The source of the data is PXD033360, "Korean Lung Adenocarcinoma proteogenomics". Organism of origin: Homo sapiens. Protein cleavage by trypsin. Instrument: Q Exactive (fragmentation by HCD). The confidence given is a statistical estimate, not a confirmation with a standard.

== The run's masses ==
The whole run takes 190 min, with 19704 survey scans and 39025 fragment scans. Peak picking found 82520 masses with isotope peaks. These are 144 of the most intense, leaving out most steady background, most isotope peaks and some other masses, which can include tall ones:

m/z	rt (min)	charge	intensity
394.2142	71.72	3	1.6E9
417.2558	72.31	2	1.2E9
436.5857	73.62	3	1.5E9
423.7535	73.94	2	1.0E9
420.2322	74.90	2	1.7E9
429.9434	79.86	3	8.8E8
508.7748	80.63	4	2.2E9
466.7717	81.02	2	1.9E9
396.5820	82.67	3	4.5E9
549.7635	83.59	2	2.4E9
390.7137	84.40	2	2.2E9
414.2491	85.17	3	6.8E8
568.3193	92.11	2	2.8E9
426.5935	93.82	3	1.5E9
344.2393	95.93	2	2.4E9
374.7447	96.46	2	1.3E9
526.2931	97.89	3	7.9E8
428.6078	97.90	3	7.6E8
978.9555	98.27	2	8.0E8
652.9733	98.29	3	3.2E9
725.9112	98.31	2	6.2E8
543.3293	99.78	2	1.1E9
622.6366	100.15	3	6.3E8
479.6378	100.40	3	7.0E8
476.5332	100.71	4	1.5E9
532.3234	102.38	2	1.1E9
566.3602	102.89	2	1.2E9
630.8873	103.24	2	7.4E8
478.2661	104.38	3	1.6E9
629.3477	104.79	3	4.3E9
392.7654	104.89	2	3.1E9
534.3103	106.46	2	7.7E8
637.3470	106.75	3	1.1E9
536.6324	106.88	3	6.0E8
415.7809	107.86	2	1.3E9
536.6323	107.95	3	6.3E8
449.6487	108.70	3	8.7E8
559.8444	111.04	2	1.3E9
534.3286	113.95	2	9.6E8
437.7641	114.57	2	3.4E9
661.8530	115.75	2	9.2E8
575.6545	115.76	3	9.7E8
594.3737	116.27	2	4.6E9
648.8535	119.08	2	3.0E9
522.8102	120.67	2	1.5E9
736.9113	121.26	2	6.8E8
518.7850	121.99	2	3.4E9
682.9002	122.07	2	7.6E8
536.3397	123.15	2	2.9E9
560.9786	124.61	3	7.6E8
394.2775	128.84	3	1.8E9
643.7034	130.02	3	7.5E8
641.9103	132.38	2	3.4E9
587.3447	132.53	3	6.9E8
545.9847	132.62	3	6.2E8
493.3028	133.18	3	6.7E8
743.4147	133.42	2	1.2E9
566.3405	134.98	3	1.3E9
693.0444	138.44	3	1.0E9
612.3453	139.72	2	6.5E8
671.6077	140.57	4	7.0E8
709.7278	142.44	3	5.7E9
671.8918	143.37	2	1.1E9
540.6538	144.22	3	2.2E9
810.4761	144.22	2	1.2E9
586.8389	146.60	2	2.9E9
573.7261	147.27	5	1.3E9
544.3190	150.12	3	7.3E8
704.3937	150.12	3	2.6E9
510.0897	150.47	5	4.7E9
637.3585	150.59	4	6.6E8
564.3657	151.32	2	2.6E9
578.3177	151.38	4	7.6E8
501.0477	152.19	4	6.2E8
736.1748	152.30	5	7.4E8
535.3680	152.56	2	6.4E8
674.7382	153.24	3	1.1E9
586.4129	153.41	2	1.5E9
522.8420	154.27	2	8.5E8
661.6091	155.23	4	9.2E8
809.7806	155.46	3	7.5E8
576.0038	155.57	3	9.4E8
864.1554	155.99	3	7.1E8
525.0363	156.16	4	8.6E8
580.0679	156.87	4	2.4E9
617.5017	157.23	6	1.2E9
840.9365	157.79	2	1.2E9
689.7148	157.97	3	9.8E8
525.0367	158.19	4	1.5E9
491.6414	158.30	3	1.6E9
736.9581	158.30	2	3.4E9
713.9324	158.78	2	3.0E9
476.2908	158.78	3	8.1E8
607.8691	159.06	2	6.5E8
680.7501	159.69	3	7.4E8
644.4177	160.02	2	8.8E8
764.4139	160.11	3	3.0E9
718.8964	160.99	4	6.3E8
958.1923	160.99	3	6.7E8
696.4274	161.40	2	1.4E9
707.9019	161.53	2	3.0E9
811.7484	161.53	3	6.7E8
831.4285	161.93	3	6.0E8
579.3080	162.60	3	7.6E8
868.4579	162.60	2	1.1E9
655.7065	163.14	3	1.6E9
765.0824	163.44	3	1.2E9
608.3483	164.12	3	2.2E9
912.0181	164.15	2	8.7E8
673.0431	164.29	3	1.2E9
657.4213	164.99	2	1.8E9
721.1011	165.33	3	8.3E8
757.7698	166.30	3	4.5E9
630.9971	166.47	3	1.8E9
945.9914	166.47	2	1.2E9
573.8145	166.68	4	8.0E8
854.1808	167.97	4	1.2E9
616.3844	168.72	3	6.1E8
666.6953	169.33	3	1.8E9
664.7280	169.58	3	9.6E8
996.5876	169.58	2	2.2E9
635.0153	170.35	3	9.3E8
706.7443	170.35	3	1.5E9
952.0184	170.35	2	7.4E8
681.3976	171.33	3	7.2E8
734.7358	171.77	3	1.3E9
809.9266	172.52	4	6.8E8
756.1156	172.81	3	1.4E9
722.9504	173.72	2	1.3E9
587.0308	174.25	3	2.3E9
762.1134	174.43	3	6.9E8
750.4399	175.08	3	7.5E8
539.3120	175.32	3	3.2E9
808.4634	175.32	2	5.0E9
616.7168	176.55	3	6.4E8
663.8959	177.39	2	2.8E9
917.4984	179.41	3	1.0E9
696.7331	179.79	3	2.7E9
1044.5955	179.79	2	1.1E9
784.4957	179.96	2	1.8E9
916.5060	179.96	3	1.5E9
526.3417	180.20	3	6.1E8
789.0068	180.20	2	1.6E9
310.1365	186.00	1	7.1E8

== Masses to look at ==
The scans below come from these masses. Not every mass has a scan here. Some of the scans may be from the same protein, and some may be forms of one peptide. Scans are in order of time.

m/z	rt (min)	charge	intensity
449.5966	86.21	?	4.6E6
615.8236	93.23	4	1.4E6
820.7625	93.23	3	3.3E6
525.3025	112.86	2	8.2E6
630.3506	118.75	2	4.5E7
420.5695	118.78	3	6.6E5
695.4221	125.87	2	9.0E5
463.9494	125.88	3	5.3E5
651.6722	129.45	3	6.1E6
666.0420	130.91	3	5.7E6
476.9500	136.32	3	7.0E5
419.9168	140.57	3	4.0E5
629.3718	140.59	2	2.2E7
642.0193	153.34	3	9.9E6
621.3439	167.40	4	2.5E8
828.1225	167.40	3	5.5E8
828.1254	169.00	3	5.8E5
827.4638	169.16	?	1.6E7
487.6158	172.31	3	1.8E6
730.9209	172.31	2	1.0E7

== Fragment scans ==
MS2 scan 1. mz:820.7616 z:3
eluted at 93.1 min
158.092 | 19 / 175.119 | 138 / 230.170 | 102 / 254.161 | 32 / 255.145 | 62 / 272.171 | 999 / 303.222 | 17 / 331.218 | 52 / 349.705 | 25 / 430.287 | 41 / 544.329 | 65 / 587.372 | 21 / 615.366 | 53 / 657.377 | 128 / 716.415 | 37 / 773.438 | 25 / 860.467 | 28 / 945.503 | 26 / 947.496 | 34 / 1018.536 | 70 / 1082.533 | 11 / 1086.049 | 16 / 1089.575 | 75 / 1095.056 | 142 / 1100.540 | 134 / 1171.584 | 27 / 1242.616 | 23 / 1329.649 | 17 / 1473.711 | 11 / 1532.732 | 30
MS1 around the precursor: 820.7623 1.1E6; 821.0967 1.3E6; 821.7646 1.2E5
Assigned peaks:
ion	m/z
y1-NH3	158.092
y1	175.119
whole tag	230.170
y2-H2O	254.161
y2-NH3	255.145
y2	272.171
a1	303.222
b1	331.218
b2	430.287
b3	544.329
a4	587.372
b4	615.366
int SDK[+229.1629]P	657.377
b5	716.415
b6	773.438
b7	860.467
b16^2+	945.503
b8	947.496
b9	1018.536
b19-H2O^2+	1086.049
b10	1089.575
b19^2+	1095.056
b15	1532.732
Possible sequences:
1. [+229.1629]-TVNATGSSAAPGSSDK[+229.1629]PSDPR - 0.99

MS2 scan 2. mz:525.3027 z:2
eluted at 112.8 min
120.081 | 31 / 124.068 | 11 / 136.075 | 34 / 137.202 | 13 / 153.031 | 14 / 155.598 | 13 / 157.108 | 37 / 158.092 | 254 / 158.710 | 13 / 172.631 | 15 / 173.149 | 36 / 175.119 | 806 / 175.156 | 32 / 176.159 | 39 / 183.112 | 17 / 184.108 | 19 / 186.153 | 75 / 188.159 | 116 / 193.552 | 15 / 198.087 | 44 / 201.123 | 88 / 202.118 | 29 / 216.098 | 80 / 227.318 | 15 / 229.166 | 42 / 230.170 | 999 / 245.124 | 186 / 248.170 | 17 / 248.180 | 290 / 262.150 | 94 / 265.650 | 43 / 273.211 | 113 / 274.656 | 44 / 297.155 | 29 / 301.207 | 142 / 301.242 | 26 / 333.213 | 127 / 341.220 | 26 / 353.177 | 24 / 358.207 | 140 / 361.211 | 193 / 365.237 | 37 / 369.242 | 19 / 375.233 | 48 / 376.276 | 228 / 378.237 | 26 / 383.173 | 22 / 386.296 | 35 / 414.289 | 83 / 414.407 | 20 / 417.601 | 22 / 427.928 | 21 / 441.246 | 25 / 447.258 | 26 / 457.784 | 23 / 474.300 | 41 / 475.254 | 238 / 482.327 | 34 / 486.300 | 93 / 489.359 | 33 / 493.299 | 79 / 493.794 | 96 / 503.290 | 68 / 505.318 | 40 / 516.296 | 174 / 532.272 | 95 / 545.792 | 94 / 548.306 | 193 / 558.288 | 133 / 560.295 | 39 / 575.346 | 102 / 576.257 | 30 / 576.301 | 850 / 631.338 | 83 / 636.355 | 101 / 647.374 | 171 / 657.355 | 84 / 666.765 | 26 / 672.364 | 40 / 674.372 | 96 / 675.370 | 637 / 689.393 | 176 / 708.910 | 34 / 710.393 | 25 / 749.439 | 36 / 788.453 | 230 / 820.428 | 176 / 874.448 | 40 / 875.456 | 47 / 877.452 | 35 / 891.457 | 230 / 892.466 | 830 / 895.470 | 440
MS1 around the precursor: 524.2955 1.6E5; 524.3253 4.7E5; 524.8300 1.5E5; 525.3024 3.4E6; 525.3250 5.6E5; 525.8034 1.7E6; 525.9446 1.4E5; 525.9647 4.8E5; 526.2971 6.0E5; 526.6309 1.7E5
Assigned peaks:
ion	m/z
y1-H2O	157.108
y1-NH3	158.092
y1	175.119
int TV-H2O	183.112
int NT-H2O	198.087
int TV	201.123
int NT	216.098
whole tag	230.170
y2-NH3	245.124
y2	262.150
a1	333.213
y3-NH3	358.207
b1	361.211
y3	375.233
a2	447.258
y4	474.300
b2	475.254
parent-H2O^2+	516.296
a3	548.306
b3-H2O	558.288
y5	575.346
b3	576.301
a4	647.374
b4-H2O	657.355
y6-NH3	672.364
b4	675.370
y6	689.393
b5	788.453
Possible sequences:
1. [+229.1629]-MNTVLSR - 0.99

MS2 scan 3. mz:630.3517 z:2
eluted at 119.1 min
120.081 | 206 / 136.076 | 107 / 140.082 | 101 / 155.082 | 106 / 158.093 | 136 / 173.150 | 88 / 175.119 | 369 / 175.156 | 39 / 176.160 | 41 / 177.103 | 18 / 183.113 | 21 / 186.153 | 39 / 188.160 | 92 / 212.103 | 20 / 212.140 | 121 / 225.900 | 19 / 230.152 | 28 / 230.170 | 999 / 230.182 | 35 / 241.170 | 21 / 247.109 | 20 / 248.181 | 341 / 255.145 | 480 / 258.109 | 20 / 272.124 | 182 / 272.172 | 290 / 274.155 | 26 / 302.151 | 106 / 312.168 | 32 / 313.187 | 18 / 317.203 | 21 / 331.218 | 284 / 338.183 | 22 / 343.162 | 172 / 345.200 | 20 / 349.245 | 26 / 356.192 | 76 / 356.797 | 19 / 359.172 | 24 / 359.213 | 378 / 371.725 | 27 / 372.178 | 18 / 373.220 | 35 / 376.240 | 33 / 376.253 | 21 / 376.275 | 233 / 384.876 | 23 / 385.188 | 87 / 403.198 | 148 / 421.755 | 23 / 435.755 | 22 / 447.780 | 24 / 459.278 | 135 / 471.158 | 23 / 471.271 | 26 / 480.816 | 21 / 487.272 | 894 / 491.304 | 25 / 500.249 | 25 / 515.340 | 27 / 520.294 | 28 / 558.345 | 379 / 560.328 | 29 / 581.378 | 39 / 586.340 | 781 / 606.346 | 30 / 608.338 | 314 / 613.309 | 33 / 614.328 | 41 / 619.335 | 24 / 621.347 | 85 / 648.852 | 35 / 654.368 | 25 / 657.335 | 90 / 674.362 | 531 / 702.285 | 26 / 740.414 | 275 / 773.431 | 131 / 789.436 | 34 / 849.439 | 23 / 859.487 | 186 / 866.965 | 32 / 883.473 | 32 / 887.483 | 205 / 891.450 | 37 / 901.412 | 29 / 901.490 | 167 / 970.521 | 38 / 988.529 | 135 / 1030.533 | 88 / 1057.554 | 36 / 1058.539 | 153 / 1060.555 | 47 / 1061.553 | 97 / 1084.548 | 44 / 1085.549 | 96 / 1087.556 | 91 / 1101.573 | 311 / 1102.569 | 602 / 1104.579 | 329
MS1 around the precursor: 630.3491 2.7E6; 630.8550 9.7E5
Assigned peaks:
ion	m/z
immonium F	120.081
int PG	155.082
y1-NH3	158.093
y1	175.119
whole tag	230.170
y2-NH3	255.145
y2	272.172
int PGF	302.151
a1	331.218
y3-NH3	356.192
b1	359.213
y3	373.220
int PGFT	403.198
a2	459.278
b2	487.272
int PGFTP	500.249
a3	558.345
b3	586.340
parent-H2O^2+	621.347
y6-NH3	657.335
y6	674.362
b5	740.414
y7	773.431
a6	859.487
y8-H2O	883.473
b6	887.483
y8	901.490
b7-H2O	970.521
b7	988.529
Possible sequences:
1. [+229.1629]-EQVPGFTPR - 0.99

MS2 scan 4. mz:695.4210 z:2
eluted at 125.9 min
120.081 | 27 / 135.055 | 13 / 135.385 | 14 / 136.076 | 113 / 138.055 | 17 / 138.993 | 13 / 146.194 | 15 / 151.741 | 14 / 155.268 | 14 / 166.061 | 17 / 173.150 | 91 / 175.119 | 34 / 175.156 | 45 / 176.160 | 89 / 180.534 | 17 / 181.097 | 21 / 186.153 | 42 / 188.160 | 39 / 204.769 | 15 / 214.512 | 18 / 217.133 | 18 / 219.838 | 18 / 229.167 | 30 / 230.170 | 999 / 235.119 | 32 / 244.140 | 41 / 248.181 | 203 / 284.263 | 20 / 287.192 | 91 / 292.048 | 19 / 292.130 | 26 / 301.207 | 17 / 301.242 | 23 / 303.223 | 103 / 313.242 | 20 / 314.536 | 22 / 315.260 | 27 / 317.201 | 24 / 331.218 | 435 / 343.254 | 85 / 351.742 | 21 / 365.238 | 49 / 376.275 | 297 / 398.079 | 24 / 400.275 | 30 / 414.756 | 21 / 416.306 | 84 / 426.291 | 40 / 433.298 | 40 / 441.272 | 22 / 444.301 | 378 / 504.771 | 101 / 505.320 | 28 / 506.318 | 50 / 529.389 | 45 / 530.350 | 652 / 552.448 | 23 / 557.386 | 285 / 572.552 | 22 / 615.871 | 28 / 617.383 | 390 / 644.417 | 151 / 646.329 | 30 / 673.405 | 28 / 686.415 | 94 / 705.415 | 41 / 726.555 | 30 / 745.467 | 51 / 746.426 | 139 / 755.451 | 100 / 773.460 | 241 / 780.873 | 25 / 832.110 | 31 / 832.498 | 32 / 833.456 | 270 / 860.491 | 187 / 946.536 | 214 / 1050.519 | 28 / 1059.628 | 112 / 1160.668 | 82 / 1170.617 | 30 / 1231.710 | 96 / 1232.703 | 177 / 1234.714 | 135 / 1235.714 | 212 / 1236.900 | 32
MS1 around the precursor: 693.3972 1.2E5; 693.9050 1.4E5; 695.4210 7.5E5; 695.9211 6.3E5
Assigned peaks:
ion	m/z
whole tag	230.170
a1	303.223
b1	331.218
y1	376.275
a2	416.306
b2-H2O	426.291
y2	433.298
b2	444.301
a3	529.389
y3	530.350
b3	557.386
y4	617.383
b4	644.417
parent-H2O^2+	686.415
a5	745.467
y5	746.426
b5-H2O	755.451
b5	773.460
a6	832.498
y6	833.456
b6	860.491
y7	946.536
y8	1059.628
Possible sequences:
1. [+229.1629]-TLLSESPGK[+229.1629] - 0.99

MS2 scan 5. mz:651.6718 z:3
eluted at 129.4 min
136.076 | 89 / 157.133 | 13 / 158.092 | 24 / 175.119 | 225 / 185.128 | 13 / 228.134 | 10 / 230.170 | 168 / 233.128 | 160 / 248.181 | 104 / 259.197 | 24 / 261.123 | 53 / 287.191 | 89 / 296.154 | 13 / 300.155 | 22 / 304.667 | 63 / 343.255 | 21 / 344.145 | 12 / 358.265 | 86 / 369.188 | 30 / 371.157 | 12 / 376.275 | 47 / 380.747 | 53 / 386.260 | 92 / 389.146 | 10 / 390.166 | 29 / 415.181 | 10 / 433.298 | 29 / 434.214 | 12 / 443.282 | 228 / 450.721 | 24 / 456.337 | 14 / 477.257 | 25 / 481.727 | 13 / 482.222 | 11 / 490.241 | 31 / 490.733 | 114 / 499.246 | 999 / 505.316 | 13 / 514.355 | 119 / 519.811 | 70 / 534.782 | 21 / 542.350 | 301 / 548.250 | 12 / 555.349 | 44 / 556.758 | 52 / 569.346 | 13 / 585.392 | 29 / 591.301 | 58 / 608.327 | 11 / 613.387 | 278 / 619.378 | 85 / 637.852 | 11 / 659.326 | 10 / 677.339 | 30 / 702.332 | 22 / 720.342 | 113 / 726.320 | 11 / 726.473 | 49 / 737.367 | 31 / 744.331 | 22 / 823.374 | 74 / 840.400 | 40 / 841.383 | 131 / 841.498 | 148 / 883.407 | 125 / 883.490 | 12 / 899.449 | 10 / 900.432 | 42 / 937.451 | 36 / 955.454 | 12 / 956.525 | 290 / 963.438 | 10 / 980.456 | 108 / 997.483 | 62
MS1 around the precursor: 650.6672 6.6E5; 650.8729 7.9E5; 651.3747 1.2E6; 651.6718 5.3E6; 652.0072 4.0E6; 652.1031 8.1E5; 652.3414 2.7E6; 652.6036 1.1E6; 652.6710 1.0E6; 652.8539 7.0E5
Assigned peaks:
ion	m/z
immonium Y	136.076
int AL-CO	157.133
y1-NH3	158.092
y1	175.119
int AL	185.128
int GVA	228.134
whole tag	230.170
int PY-CO	233.128
a1	259.197
int PY	261.123
b1	287.191
y4-NH3^2+	296.154
int ALD	300.155
y4^2+	304.667
int LDD	344.145
a2	358.265
y5^2+	369.188
b2	386.260
int PYE	390.166
int ALDD	415.181
int NYR	434.214
b3	443.282
y6^2+	450.721
y3-NH3	477.257
y7-H2O^2+	490.241
y7-NH3^2+	490.733
y7^2+	499.246
a4	514.355
b4	542.350
y8-NH3^2+	548.250
y8^2+	556.758
a5	585.392
y4-NH3	591.301
y4	608.327
b5	613.387
y5-NH3	720.342
b6	726.473
y5	737.367
int PYENYR	823.374
b7	841.498
y6-NH3	883.407
y6	900.432
b8	956.525
y7-NH3	980.456
y7	997.483
Possible sequences:
1. [+229.1629]-GVGVALDDPYENYRR - 0.99

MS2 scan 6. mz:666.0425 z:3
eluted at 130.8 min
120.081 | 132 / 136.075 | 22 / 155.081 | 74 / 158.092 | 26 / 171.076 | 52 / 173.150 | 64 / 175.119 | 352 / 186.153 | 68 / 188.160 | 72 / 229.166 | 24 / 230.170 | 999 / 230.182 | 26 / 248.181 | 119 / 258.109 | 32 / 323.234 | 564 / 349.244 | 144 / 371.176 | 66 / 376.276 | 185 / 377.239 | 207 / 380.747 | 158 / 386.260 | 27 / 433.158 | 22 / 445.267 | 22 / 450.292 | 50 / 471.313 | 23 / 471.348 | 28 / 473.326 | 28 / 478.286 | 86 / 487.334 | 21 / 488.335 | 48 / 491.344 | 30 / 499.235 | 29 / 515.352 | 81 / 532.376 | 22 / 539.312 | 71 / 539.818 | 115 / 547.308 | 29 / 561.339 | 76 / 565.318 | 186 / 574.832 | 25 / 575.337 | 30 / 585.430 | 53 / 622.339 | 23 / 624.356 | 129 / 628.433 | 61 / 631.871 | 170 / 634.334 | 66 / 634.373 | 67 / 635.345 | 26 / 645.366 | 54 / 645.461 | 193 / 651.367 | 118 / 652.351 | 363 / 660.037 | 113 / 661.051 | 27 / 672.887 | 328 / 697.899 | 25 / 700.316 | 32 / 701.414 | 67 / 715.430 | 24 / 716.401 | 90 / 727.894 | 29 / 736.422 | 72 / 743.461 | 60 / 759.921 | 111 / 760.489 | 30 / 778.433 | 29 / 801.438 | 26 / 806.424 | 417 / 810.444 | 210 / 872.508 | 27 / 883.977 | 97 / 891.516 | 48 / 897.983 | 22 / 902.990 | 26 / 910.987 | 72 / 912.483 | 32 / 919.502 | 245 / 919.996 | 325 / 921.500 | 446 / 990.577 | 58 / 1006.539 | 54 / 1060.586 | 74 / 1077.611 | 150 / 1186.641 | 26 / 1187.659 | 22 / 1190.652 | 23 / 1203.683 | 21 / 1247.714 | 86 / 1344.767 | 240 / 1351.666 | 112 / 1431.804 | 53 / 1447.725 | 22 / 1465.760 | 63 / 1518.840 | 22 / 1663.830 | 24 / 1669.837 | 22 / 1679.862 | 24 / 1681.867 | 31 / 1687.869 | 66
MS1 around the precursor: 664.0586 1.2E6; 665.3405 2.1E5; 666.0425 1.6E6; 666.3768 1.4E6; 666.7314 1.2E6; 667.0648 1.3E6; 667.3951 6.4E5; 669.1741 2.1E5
Assigned peaks:
ion	m/z
immonium F	120.081
int PG	155.081
y1-NH3	158.092
y1	175.119
whole tag	230.170
y3^2+	323.234
a1	349.244
b1	377.239
y4^2+	380.747
int STED	433.158
y5^2+	445.267
a2	450.292
int LK[+229.1629]	471.348
b2	478.286
y2-NH3	515.352
y2	532.376
y7^2+	539.312
b3-H2O	547.308
b3	565.318
y9^2+	624.356
y3-NH3	628.433
b4-H2O	634.334
y3	645.461
b4	652.351
parent-H2O^3+	660.037
y10^2+	672.887
y11^2+	716.401
y4-NH3	743.461
y12^2+	759.921
y4	760.489
a6	778.433
y13-H2O^2+	801.438
b6	806.424
y13^2+	810.444
y5-NH3	872.508
a7	891.516
b13-NH3^2+	902.990
b7	919.502
y6	990.577
b8	1006.539
y7-NH3	1060.586
y7	1077.611
y9	1247.714
y10	1344.767
b11	1351.666
y11	1431.804
y12	1518.840
Possible sequences:
1. [+229.1629]-FTSSPGLSTEDLK[+229.1629]R - 0.99

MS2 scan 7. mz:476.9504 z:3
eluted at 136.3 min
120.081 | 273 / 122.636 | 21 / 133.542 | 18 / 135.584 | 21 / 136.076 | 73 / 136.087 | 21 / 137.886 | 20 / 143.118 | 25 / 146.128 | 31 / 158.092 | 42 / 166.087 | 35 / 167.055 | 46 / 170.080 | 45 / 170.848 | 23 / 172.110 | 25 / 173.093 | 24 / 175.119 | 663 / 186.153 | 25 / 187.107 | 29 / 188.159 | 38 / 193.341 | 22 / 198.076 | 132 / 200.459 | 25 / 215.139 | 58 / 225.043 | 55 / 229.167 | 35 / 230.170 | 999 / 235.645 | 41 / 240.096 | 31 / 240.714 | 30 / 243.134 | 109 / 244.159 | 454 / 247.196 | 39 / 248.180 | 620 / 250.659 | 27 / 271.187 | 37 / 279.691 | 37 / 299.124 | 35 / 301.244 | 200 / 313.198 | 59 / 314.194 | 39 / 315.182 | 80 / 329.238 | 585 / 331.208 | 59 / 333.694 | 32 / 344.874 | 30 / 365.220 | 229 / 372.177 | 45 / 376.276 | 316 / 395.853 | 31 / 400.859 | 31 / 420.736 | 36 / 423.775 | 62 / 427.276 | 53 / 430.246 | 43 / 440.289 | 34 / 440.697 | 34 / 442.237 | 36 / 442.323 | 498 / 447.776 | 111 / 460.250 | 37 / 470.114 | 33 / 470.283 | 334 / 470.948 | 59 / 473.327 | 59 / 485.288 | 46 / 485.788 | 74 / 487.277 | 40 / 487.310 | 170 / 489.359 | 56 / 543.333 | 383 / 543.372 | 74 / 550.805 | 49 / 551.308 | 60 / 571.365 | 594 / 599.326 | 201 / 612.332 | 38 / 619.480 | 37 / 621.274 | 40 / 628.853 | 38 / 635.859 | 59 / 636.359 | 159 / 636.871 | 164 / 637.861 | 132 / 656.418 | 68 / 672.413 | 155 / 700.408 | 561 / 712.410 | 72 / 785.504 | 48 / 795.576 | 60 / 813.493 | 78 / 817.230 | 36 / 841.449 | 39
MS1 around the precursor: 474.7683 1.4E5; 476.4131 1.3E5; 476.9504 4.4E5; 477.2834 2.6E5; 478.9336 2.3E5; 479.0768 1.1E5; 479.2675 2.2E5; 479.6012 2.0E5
Assigned peaks:
ion	m/z
y1-NH3	158.092
y1	175.119
int LE-CO	215.139
whole tag	230.170
y4-NH3^2+	235.645
int LE	243.134
y4^2+	244.159
a1	301.244
int GVR	313.198
y2-NH3	314.194
b1	329.238
y6^2+	365.220
int LEE	372.177
y7-H2O^2+	420.736
b2	442.323
y4-NH3	470.283
parent-H2O^3+	470.948
y4	487.310
a3	543.372
y9^2+	550.805
y9^2+ isotope	551.308
b3	571.365
y5-NH3	599.326
a4	672.413
b4	700.408
y6-NH3	712.410
b5	813.493
y7-NH3	841.449
Possible sequences:
1. [+229.1629]-VLEELEGVRR - 0.99

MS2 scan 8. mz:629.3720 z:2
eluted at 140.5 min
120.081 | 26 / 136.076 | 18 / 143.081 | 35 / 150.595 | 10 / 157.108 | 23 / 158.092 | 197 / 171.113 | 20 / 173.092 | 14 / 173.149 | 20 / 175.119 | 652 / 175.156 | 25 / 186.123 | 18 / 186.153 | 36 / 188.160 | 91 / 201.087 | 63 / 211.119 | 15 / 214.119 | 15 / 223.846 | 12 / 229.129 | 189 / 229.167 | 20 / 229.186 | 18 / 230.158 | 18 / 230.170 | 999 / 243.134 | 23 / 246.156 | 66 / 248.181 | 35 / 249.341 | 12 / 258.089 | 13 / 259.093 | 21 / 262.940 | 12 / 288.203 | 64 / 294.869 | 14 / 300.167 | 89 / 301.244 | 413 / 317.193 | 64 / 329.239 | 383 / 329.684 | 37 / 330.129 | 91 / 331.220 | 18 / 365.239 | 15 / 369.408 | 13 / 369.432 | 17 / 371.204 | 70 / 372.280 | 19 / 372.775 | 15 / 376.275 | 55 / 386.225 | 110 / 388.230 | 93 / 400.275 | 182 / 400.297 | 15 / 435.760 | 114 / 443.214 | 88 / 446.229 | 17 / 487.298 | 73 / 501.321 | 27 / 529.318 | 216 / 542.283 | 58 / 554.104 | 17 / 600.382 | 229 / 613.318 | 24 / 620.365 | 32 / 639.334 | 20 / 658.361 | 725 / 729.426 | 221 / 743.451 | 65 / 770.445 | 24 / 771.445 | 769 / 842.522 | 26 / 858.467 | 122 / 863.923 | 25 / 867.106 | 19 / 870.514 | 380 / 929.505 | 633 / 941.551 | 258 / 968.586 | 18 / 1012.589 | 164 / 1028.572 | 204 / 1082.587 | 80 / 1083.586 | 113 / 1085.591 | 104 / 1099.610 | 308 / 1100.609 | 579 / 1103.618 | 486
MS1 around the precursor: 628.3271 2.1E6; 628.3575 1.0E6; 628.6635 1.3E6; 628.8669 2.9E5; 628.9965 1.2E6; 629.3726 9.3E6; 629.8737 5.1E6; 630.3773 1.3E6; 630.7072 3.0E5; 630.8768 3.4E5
Assigned peaks:
ion	m/z
int AA	143.081
y1-H2O	157.108
y1-NH3	158.092
int VA	171.113
int AE-CO	173.092
y1	175.119
int AE	201.087
int AAA	214.119
y2-NH3	229.129
whole tag	230.170
int EL	243.134
y2	246.156
int EE	259.093
y3-NH3	300.167
a1	301.244
y3	317.193
b1	329.239
int AEE	330.129
y4-NH3	371.204
a2	372.280
y4	388.230
b2	400.275
int AEEL	443.214
y5	487.298
a3	501.321
b3	529.318
y6	600.382
parent-H2O^2+	620.365
b4	658.361
y7	729.426
a5	743.451
b5	771.445
a6	842.522
y8	858.467
b6	870.514
y9	929.505
b7	941.551
b8	1012.589
Possible sequences:
1. [+229.1629]-VAEELVAAAR - 0.99

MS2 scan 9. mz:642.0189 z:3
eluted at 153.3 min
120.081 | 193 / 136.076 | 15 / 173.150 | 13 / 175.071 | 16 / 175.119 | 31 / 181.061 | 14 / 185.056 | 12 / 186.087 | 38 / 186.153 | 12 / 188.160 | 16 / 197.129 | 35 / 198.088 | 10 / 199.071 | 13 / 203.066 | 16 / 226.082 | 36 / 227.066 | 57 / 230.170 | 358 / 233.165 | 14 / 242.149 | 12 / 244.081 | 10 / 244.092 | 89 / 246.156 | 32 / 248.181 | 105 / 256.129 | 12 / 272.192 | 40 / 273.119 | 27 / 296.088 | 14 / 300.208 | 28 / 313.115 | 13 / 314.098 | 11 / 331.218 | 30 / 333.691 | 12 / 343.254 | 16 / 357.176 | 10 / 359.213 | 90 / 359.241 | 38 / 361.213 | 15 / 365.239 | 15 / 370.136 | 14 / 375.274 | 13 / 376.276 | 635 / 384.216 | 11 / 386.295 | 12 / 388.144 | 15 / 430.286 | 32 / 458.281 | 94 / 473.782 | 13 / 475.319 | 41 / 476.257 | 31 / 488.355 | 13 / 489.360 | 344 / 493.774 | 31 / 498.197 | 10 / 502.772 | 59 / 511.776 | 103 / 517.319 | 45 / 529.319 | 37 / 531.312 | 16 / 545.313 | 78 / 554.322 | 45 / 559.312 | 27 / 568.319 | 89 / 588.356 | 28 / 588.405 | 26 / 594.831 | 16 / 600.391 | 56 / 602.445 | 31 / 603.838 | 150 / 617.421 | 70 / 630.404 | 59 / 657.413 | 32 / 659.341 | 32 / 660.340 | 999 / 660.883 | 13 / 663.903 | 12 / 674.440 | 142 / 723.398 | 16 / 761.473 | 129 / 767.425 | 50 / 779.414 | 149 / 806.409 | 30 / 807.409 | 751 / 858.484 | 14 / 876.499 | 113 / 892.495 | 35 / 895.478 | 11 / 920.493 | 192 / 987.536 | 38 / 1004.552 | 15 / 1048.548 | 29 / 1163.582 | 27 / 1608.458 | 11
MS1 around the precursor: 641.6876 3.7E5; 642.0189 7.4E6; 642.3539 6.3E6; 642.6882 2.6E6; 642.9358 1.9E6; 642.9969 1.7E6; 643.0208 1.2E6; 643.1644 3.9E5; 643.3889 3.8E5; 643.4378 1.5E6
Assigned peaks:
ion	m/z
immonium F	120.081
int SD-CO	175.071
int SD-H2O	185.056
int GQ	186.087
int SD	203.066
whole tag	230.170
int IQ	242.149
int QD	244.092
int SGQ	273.119
a1	331.218
int IQD	357.176
b1	359.213
y1	376.276
int QDSG	388.144
a2	430.286
b2	458.281
y2	489.360
y7-H2O^2+	493.774
a3	517.319
b3	545.313
y3-NH3	600.391
y3	617.421
y4-NH3	657.413
b4	660.340
y4	674.440
y5	761.473
a5	779.414
b5	807.409
y6-H2O	858.484
y6	876.499
a6	892.495
b6	920.493
y7-NH3	987.536
y7	1004.552
b7	1048.548
b8	1163.582
Possible sequences:
1. [+229.1629]-EVSDFIQDSGQIK[+229.1629] - 0.99

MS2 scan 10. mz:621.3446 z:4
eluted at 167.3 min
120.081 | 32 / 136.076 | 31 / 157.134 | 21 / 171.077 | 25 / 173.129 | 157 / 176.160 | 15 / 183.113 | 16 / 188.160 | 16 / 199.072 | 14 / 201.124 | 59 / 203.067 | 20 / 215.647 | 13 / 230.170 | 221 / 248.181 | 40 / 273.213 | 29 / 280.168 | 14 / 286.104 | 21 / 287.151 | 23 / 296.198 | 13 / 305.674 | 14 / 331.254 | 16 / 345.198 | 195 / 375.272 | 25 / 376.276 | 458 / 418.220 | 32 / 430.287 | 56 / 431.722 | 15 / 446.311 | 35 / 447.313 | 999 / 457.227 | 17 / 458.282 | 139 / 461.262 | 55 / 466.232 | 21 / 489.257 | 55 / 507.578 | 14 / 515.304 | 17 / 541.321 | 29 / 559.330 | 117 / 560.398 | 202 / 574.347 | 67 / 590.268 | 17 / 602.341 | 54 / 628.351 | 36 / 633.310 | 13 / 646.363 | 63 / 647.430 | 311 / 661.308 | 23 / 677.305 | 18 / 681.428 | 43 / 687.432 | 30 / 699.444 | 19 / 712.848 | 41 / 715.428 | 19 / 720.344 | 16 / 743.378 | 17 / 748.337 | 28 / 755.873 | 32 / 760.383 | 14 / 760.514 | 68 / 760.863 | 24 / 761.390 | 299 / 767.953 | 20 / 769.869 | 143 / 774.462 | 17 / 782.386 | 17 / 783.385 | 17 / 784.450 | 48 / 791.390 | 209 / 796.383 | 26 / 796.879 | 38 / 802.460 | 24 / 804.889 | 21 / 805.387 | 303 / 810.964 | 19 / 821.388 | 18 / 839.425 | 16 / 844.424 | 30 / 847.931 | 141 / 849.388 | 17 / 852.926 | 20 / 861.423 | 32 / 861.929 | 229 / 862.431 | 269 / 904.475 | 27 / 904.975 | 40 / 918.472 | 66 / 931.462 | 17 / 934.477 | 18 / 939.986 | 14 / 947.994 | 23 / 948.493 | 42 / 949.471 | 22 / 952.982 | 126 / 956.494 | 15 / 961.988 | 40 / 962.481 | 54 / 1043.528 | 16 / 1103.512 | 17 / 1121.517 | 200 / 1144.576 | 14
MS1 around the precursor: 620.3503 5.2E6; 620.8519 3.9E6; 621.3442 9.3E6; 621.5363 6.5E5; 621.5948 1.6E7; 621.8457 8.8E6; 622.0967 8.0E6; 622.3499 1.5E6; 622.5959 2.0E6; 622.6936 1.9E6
Assigned peaks:
ion	m/z
immonium F	120.081
int LS-CO	173.129
int LS-H2O	183.113
int LS	201.124
int SD	203.067
y2-NH3^2+	215.647
whole tag	230.170
b1	345.198
y1	376.276
int FRN	418.220
a2	430.287
y2	447.313
b2	458.282
int FRNA	489.257
b3-H2O	541.321
b3	559.330
y3	560.398
b4-H2O	628.351
b4	646.363
y4	647.430
y10^2+	681.428
b11^2+	712.848
b5-H2O	743.378
y5	760.514
b12-H2O^2+	760.863
b5	761.390
b12^2+	769.869
b13-H2O^2+	796.383
b13-NH3^2+	796.879
y13-NH3^2+	802.460
b13^2+	805.387
y13^2+	810.964
b6-H2O	844.424
b14-H2O^2+	852.926
b14^2+	861.929
b6	862.431
b15^2+	918.472
b7-H2O	931.462
b7	949.471
b16-H2O^2+	952.982
b16^2+	961.988
b9-H2O	1103.512
b9	1121.517
Possible sequences:
1. [+229.1629]-DITSDTSGDFRNALLSLAK[+229.1629] - 0.99

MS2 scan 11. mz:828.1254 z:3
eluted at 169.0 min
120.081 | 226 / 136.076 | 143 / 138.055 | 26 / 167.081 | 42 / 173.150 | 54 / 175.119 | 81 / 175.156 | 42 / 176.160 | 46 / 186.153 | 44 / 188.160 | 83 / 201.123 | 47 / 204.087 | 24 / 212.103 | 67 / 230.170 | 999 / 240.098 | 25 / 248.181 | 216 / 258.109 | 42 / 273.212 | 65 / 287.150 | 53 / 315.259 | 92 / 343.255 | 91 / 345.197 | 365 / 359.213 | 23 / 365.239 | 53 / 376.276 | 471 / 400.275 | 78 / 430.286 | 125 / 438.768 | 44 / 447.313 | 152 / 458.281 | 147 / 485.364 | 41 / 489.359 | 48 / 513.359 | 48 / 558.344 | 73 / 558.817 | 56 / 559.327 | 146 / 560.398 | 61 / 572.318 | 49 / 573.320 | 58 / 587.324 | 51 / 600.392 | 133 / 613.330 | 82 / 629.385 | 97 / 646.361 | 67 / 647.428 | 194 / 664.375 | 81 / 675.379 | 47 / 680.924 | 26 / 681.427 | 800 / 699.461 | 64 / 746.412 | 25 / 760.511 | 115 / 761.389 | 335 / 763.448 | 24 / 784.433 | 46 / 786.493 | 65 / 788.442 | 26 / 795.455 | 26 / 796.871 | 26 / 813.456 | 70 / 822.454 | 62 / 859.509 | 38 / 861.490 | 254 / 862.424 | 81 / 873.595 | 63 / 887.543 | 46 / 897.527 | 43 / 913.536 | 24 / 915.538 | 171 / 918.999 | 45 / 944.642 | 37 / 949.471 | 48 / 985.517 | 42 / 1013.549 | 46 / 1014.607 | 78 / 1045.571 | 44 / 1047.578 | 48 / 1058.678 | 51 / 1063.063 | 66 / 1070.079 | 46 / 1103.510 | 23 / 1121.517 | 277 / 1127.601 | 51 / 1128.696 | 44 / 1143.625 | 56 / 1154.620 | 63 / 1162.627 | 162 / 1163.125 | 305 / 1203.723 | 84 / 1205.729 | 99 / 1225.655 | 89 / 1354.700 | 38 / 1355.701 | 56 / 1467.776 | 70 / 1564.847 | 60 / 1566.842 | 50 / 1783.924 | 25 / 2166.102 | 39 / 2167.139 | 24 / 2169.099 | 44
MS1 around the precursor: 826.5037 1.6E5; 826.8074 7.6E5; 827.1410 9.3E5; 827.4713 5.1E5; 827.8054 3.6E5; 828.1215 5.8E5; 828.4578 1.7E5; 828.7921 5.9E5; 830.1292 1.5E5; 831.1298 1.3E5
The same neutral mass as scan 10, in a different charge state, but 2 min later. Recurring here: scan 10's b7, b9, y1, y2, y3, y4, y5 and y10^2+.
Assigned peaks:
ion	m/z
immonium F	120.081
int LS	201.123
whole tag	230.170
b1	345.197
y1	376.276
a2	430.286
y2	447.313
b2	458.281
b3	559.327
y3	560.398
b4	646.361
y4	647.428
y10^2+	681.427
y5	760.511
b5	761.389
b13-NH3^2+	796.871
parent-NH3^3+	822.454
y14^2+	861.490
y6	873.595
y15^2+	918.999
y7	944.642
b7	949.471
y8	1058.678
b9-H2O	1103.510
b9	1121.517
Possible sequences:
1. [+229.1629]-DITSDTSGDFRNALLSLAK[+229.1629] - 0.99

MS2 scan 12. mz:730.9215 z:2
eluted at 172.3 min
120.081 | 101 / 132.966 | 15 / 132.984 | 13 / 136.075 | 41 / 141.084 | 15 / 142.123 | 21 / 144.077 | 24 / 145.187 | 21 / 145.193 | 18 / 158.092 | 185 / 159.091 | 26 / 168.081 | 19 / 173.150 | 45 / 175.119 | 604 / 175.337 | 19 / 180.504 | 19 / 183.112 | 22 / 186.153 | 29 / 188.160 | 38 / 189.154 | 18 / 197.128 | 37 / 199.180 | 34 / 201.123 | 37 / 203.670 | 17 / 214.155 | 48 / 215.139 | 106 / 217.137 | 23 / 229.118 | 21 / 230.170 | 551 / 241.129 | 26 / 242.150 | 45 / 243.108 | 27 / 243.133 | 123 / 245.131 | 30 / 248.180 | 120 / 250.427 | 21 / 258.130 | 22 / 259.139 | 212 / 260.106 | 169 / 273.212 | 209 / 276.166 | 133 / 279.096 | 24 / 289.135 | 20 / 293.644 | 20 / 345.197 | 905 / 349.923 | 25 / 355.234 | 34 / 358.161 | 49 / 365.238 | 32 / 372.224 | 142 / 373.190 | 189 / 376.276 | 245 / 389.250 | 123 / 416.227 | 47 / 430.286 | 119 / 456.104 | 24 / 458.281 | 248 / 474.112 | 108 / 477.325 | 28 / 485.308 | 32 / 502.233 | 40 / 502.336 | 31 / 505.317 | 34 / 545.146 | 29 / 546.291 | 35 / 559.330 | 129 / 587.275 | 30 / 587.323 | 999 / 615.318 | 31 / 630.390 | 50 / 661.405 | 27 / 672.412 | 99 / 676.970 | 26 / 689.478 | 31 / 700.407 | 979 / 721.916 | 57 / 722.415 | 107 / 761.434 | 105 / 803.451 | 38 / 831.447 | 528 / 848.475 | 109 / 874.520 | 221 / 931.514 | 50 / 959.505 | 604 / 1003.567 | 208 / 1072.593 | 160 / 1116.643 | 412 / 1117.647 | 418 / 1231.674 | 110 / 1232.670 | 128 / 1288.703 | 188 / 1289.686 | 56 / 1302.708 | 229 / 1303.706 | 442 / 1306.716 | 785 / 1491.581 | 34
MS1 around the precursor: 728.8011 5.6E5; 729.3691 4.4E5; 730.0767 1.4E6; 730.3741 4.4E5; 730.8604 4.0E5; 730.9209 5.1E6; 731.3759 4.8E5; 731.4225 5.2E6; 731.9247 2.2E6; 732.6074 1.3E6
Assigned peaks:
ion	m/z
y1-NH3	158.092
y1	175.119
int LT-H2O	197.128
int QI-CO	214.155
int LT	215.139
int IM-CO	217.137
whole tag	230.170
int QI	242.150
int LE	243.133
int IM	245.131
y2-NH3	259.139
int MQ	260.106
y2	276.166
b1	345.197
int QIL	355.234
y3-NH3	372.224
int IMQ	373.190
y3	389.250
a2	430.286
b2	458.281
y4-NH3	485.308
int EIMQ	502.233
y4	502.336
a3	559.330
b3	587.323
y5	630.390
a4	672.412
b4	700.407
parent-H2O^2+	721.916
y6	761.434
a5	803.451
b5	831.447
y7	874.520
a6	931.514
b6	959.505
y8	1003.567
b7	1072.593
y9	1116.643
y9 isotope	1117.647
Possible sequences:
1. [+229.1629]-DLEIMQILTR - 0.99

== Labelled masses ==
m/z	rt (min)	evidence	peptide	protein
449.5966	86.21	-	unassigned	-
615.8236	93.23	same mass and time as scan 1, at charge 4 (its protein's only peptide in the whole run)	[+229.1629]-TVNATGSSAAPGSSDK[+229.1629]PSDPR	ZC3H4 (rests on one peptide)
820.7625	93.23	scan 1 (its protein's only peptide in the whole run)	[+229.1629]-TVNATGSSAAPGSSDK[+229.1629]PSDPR	ZC3H4 (rests on one peptide)
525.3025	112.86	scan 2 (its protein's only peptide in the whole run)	[+229.1629]-MNTVLSR	SPCS3 (rests on one peptide)
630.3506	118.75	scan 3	[+229.1629]-EQVPGFTPR	MTHFD1
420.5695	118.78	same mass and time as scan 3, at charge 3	[+229.1629]-EQVPGFTPR	MTHFD1
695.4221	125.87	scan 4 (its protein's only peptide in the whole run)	[+229.1629]-TLLSESPGK[+229.1629]	DICER1 (rests on one peptide)
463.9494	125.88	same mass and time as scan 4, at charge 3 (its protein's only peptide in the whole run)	[+229.1629]-TLLSESPGK[+229.1629]	DICER1 (rests on one peptide)
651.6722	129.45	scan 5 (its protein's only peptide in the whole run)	[+229.1629]-GVGVALDDPYENYRR	CHERP (rests on one peptide)
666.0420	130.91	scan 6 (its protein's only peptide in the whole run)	[+229.1629]-FTSSPGLSTEDLK[+229.1629]R	CASK (rests on one peptide)
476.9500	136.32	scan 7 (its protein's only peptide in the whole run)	[+229.1629]-VLEELEGVRR	PI4KA (rests on one peptide)
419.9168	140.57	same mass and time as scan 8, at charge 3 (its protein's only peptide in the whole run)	[+229.1629]-VAEELVAAAR	PPM1F (rests on one peptide)
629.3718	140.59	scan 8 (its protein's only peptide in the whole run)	[+229.1629]-VAEELVAAAR	PPM1F (rests on one peptide)
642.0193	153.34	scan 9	[+229.1629]-EVSDFIQDSGQIK[+229.1629]	SPAG7
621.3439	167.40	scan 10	[+229.1629]-DITSDTSGDFRNALLSLAK[+229.1629]	ANXA1
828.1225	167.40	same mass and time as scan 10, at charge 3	[+229.1629]-DITSDTSGDFRNALLSLAK[+229.1629]	ANXA1
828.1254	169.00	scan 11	[+229.1629]-DITSDTSGDFRNALLSLAK[+229.1629]	ANXA1
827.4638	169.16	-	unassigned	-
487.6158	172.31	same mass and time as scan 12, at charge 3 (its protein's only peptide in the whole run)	[+229.1629]-DLEIMQILTR	CASP7 (rests on one peptide)
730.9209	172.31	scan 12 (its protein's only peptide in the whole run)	[+229.1629]-DLEIMQILTR	CASP7 (rests on one peptide)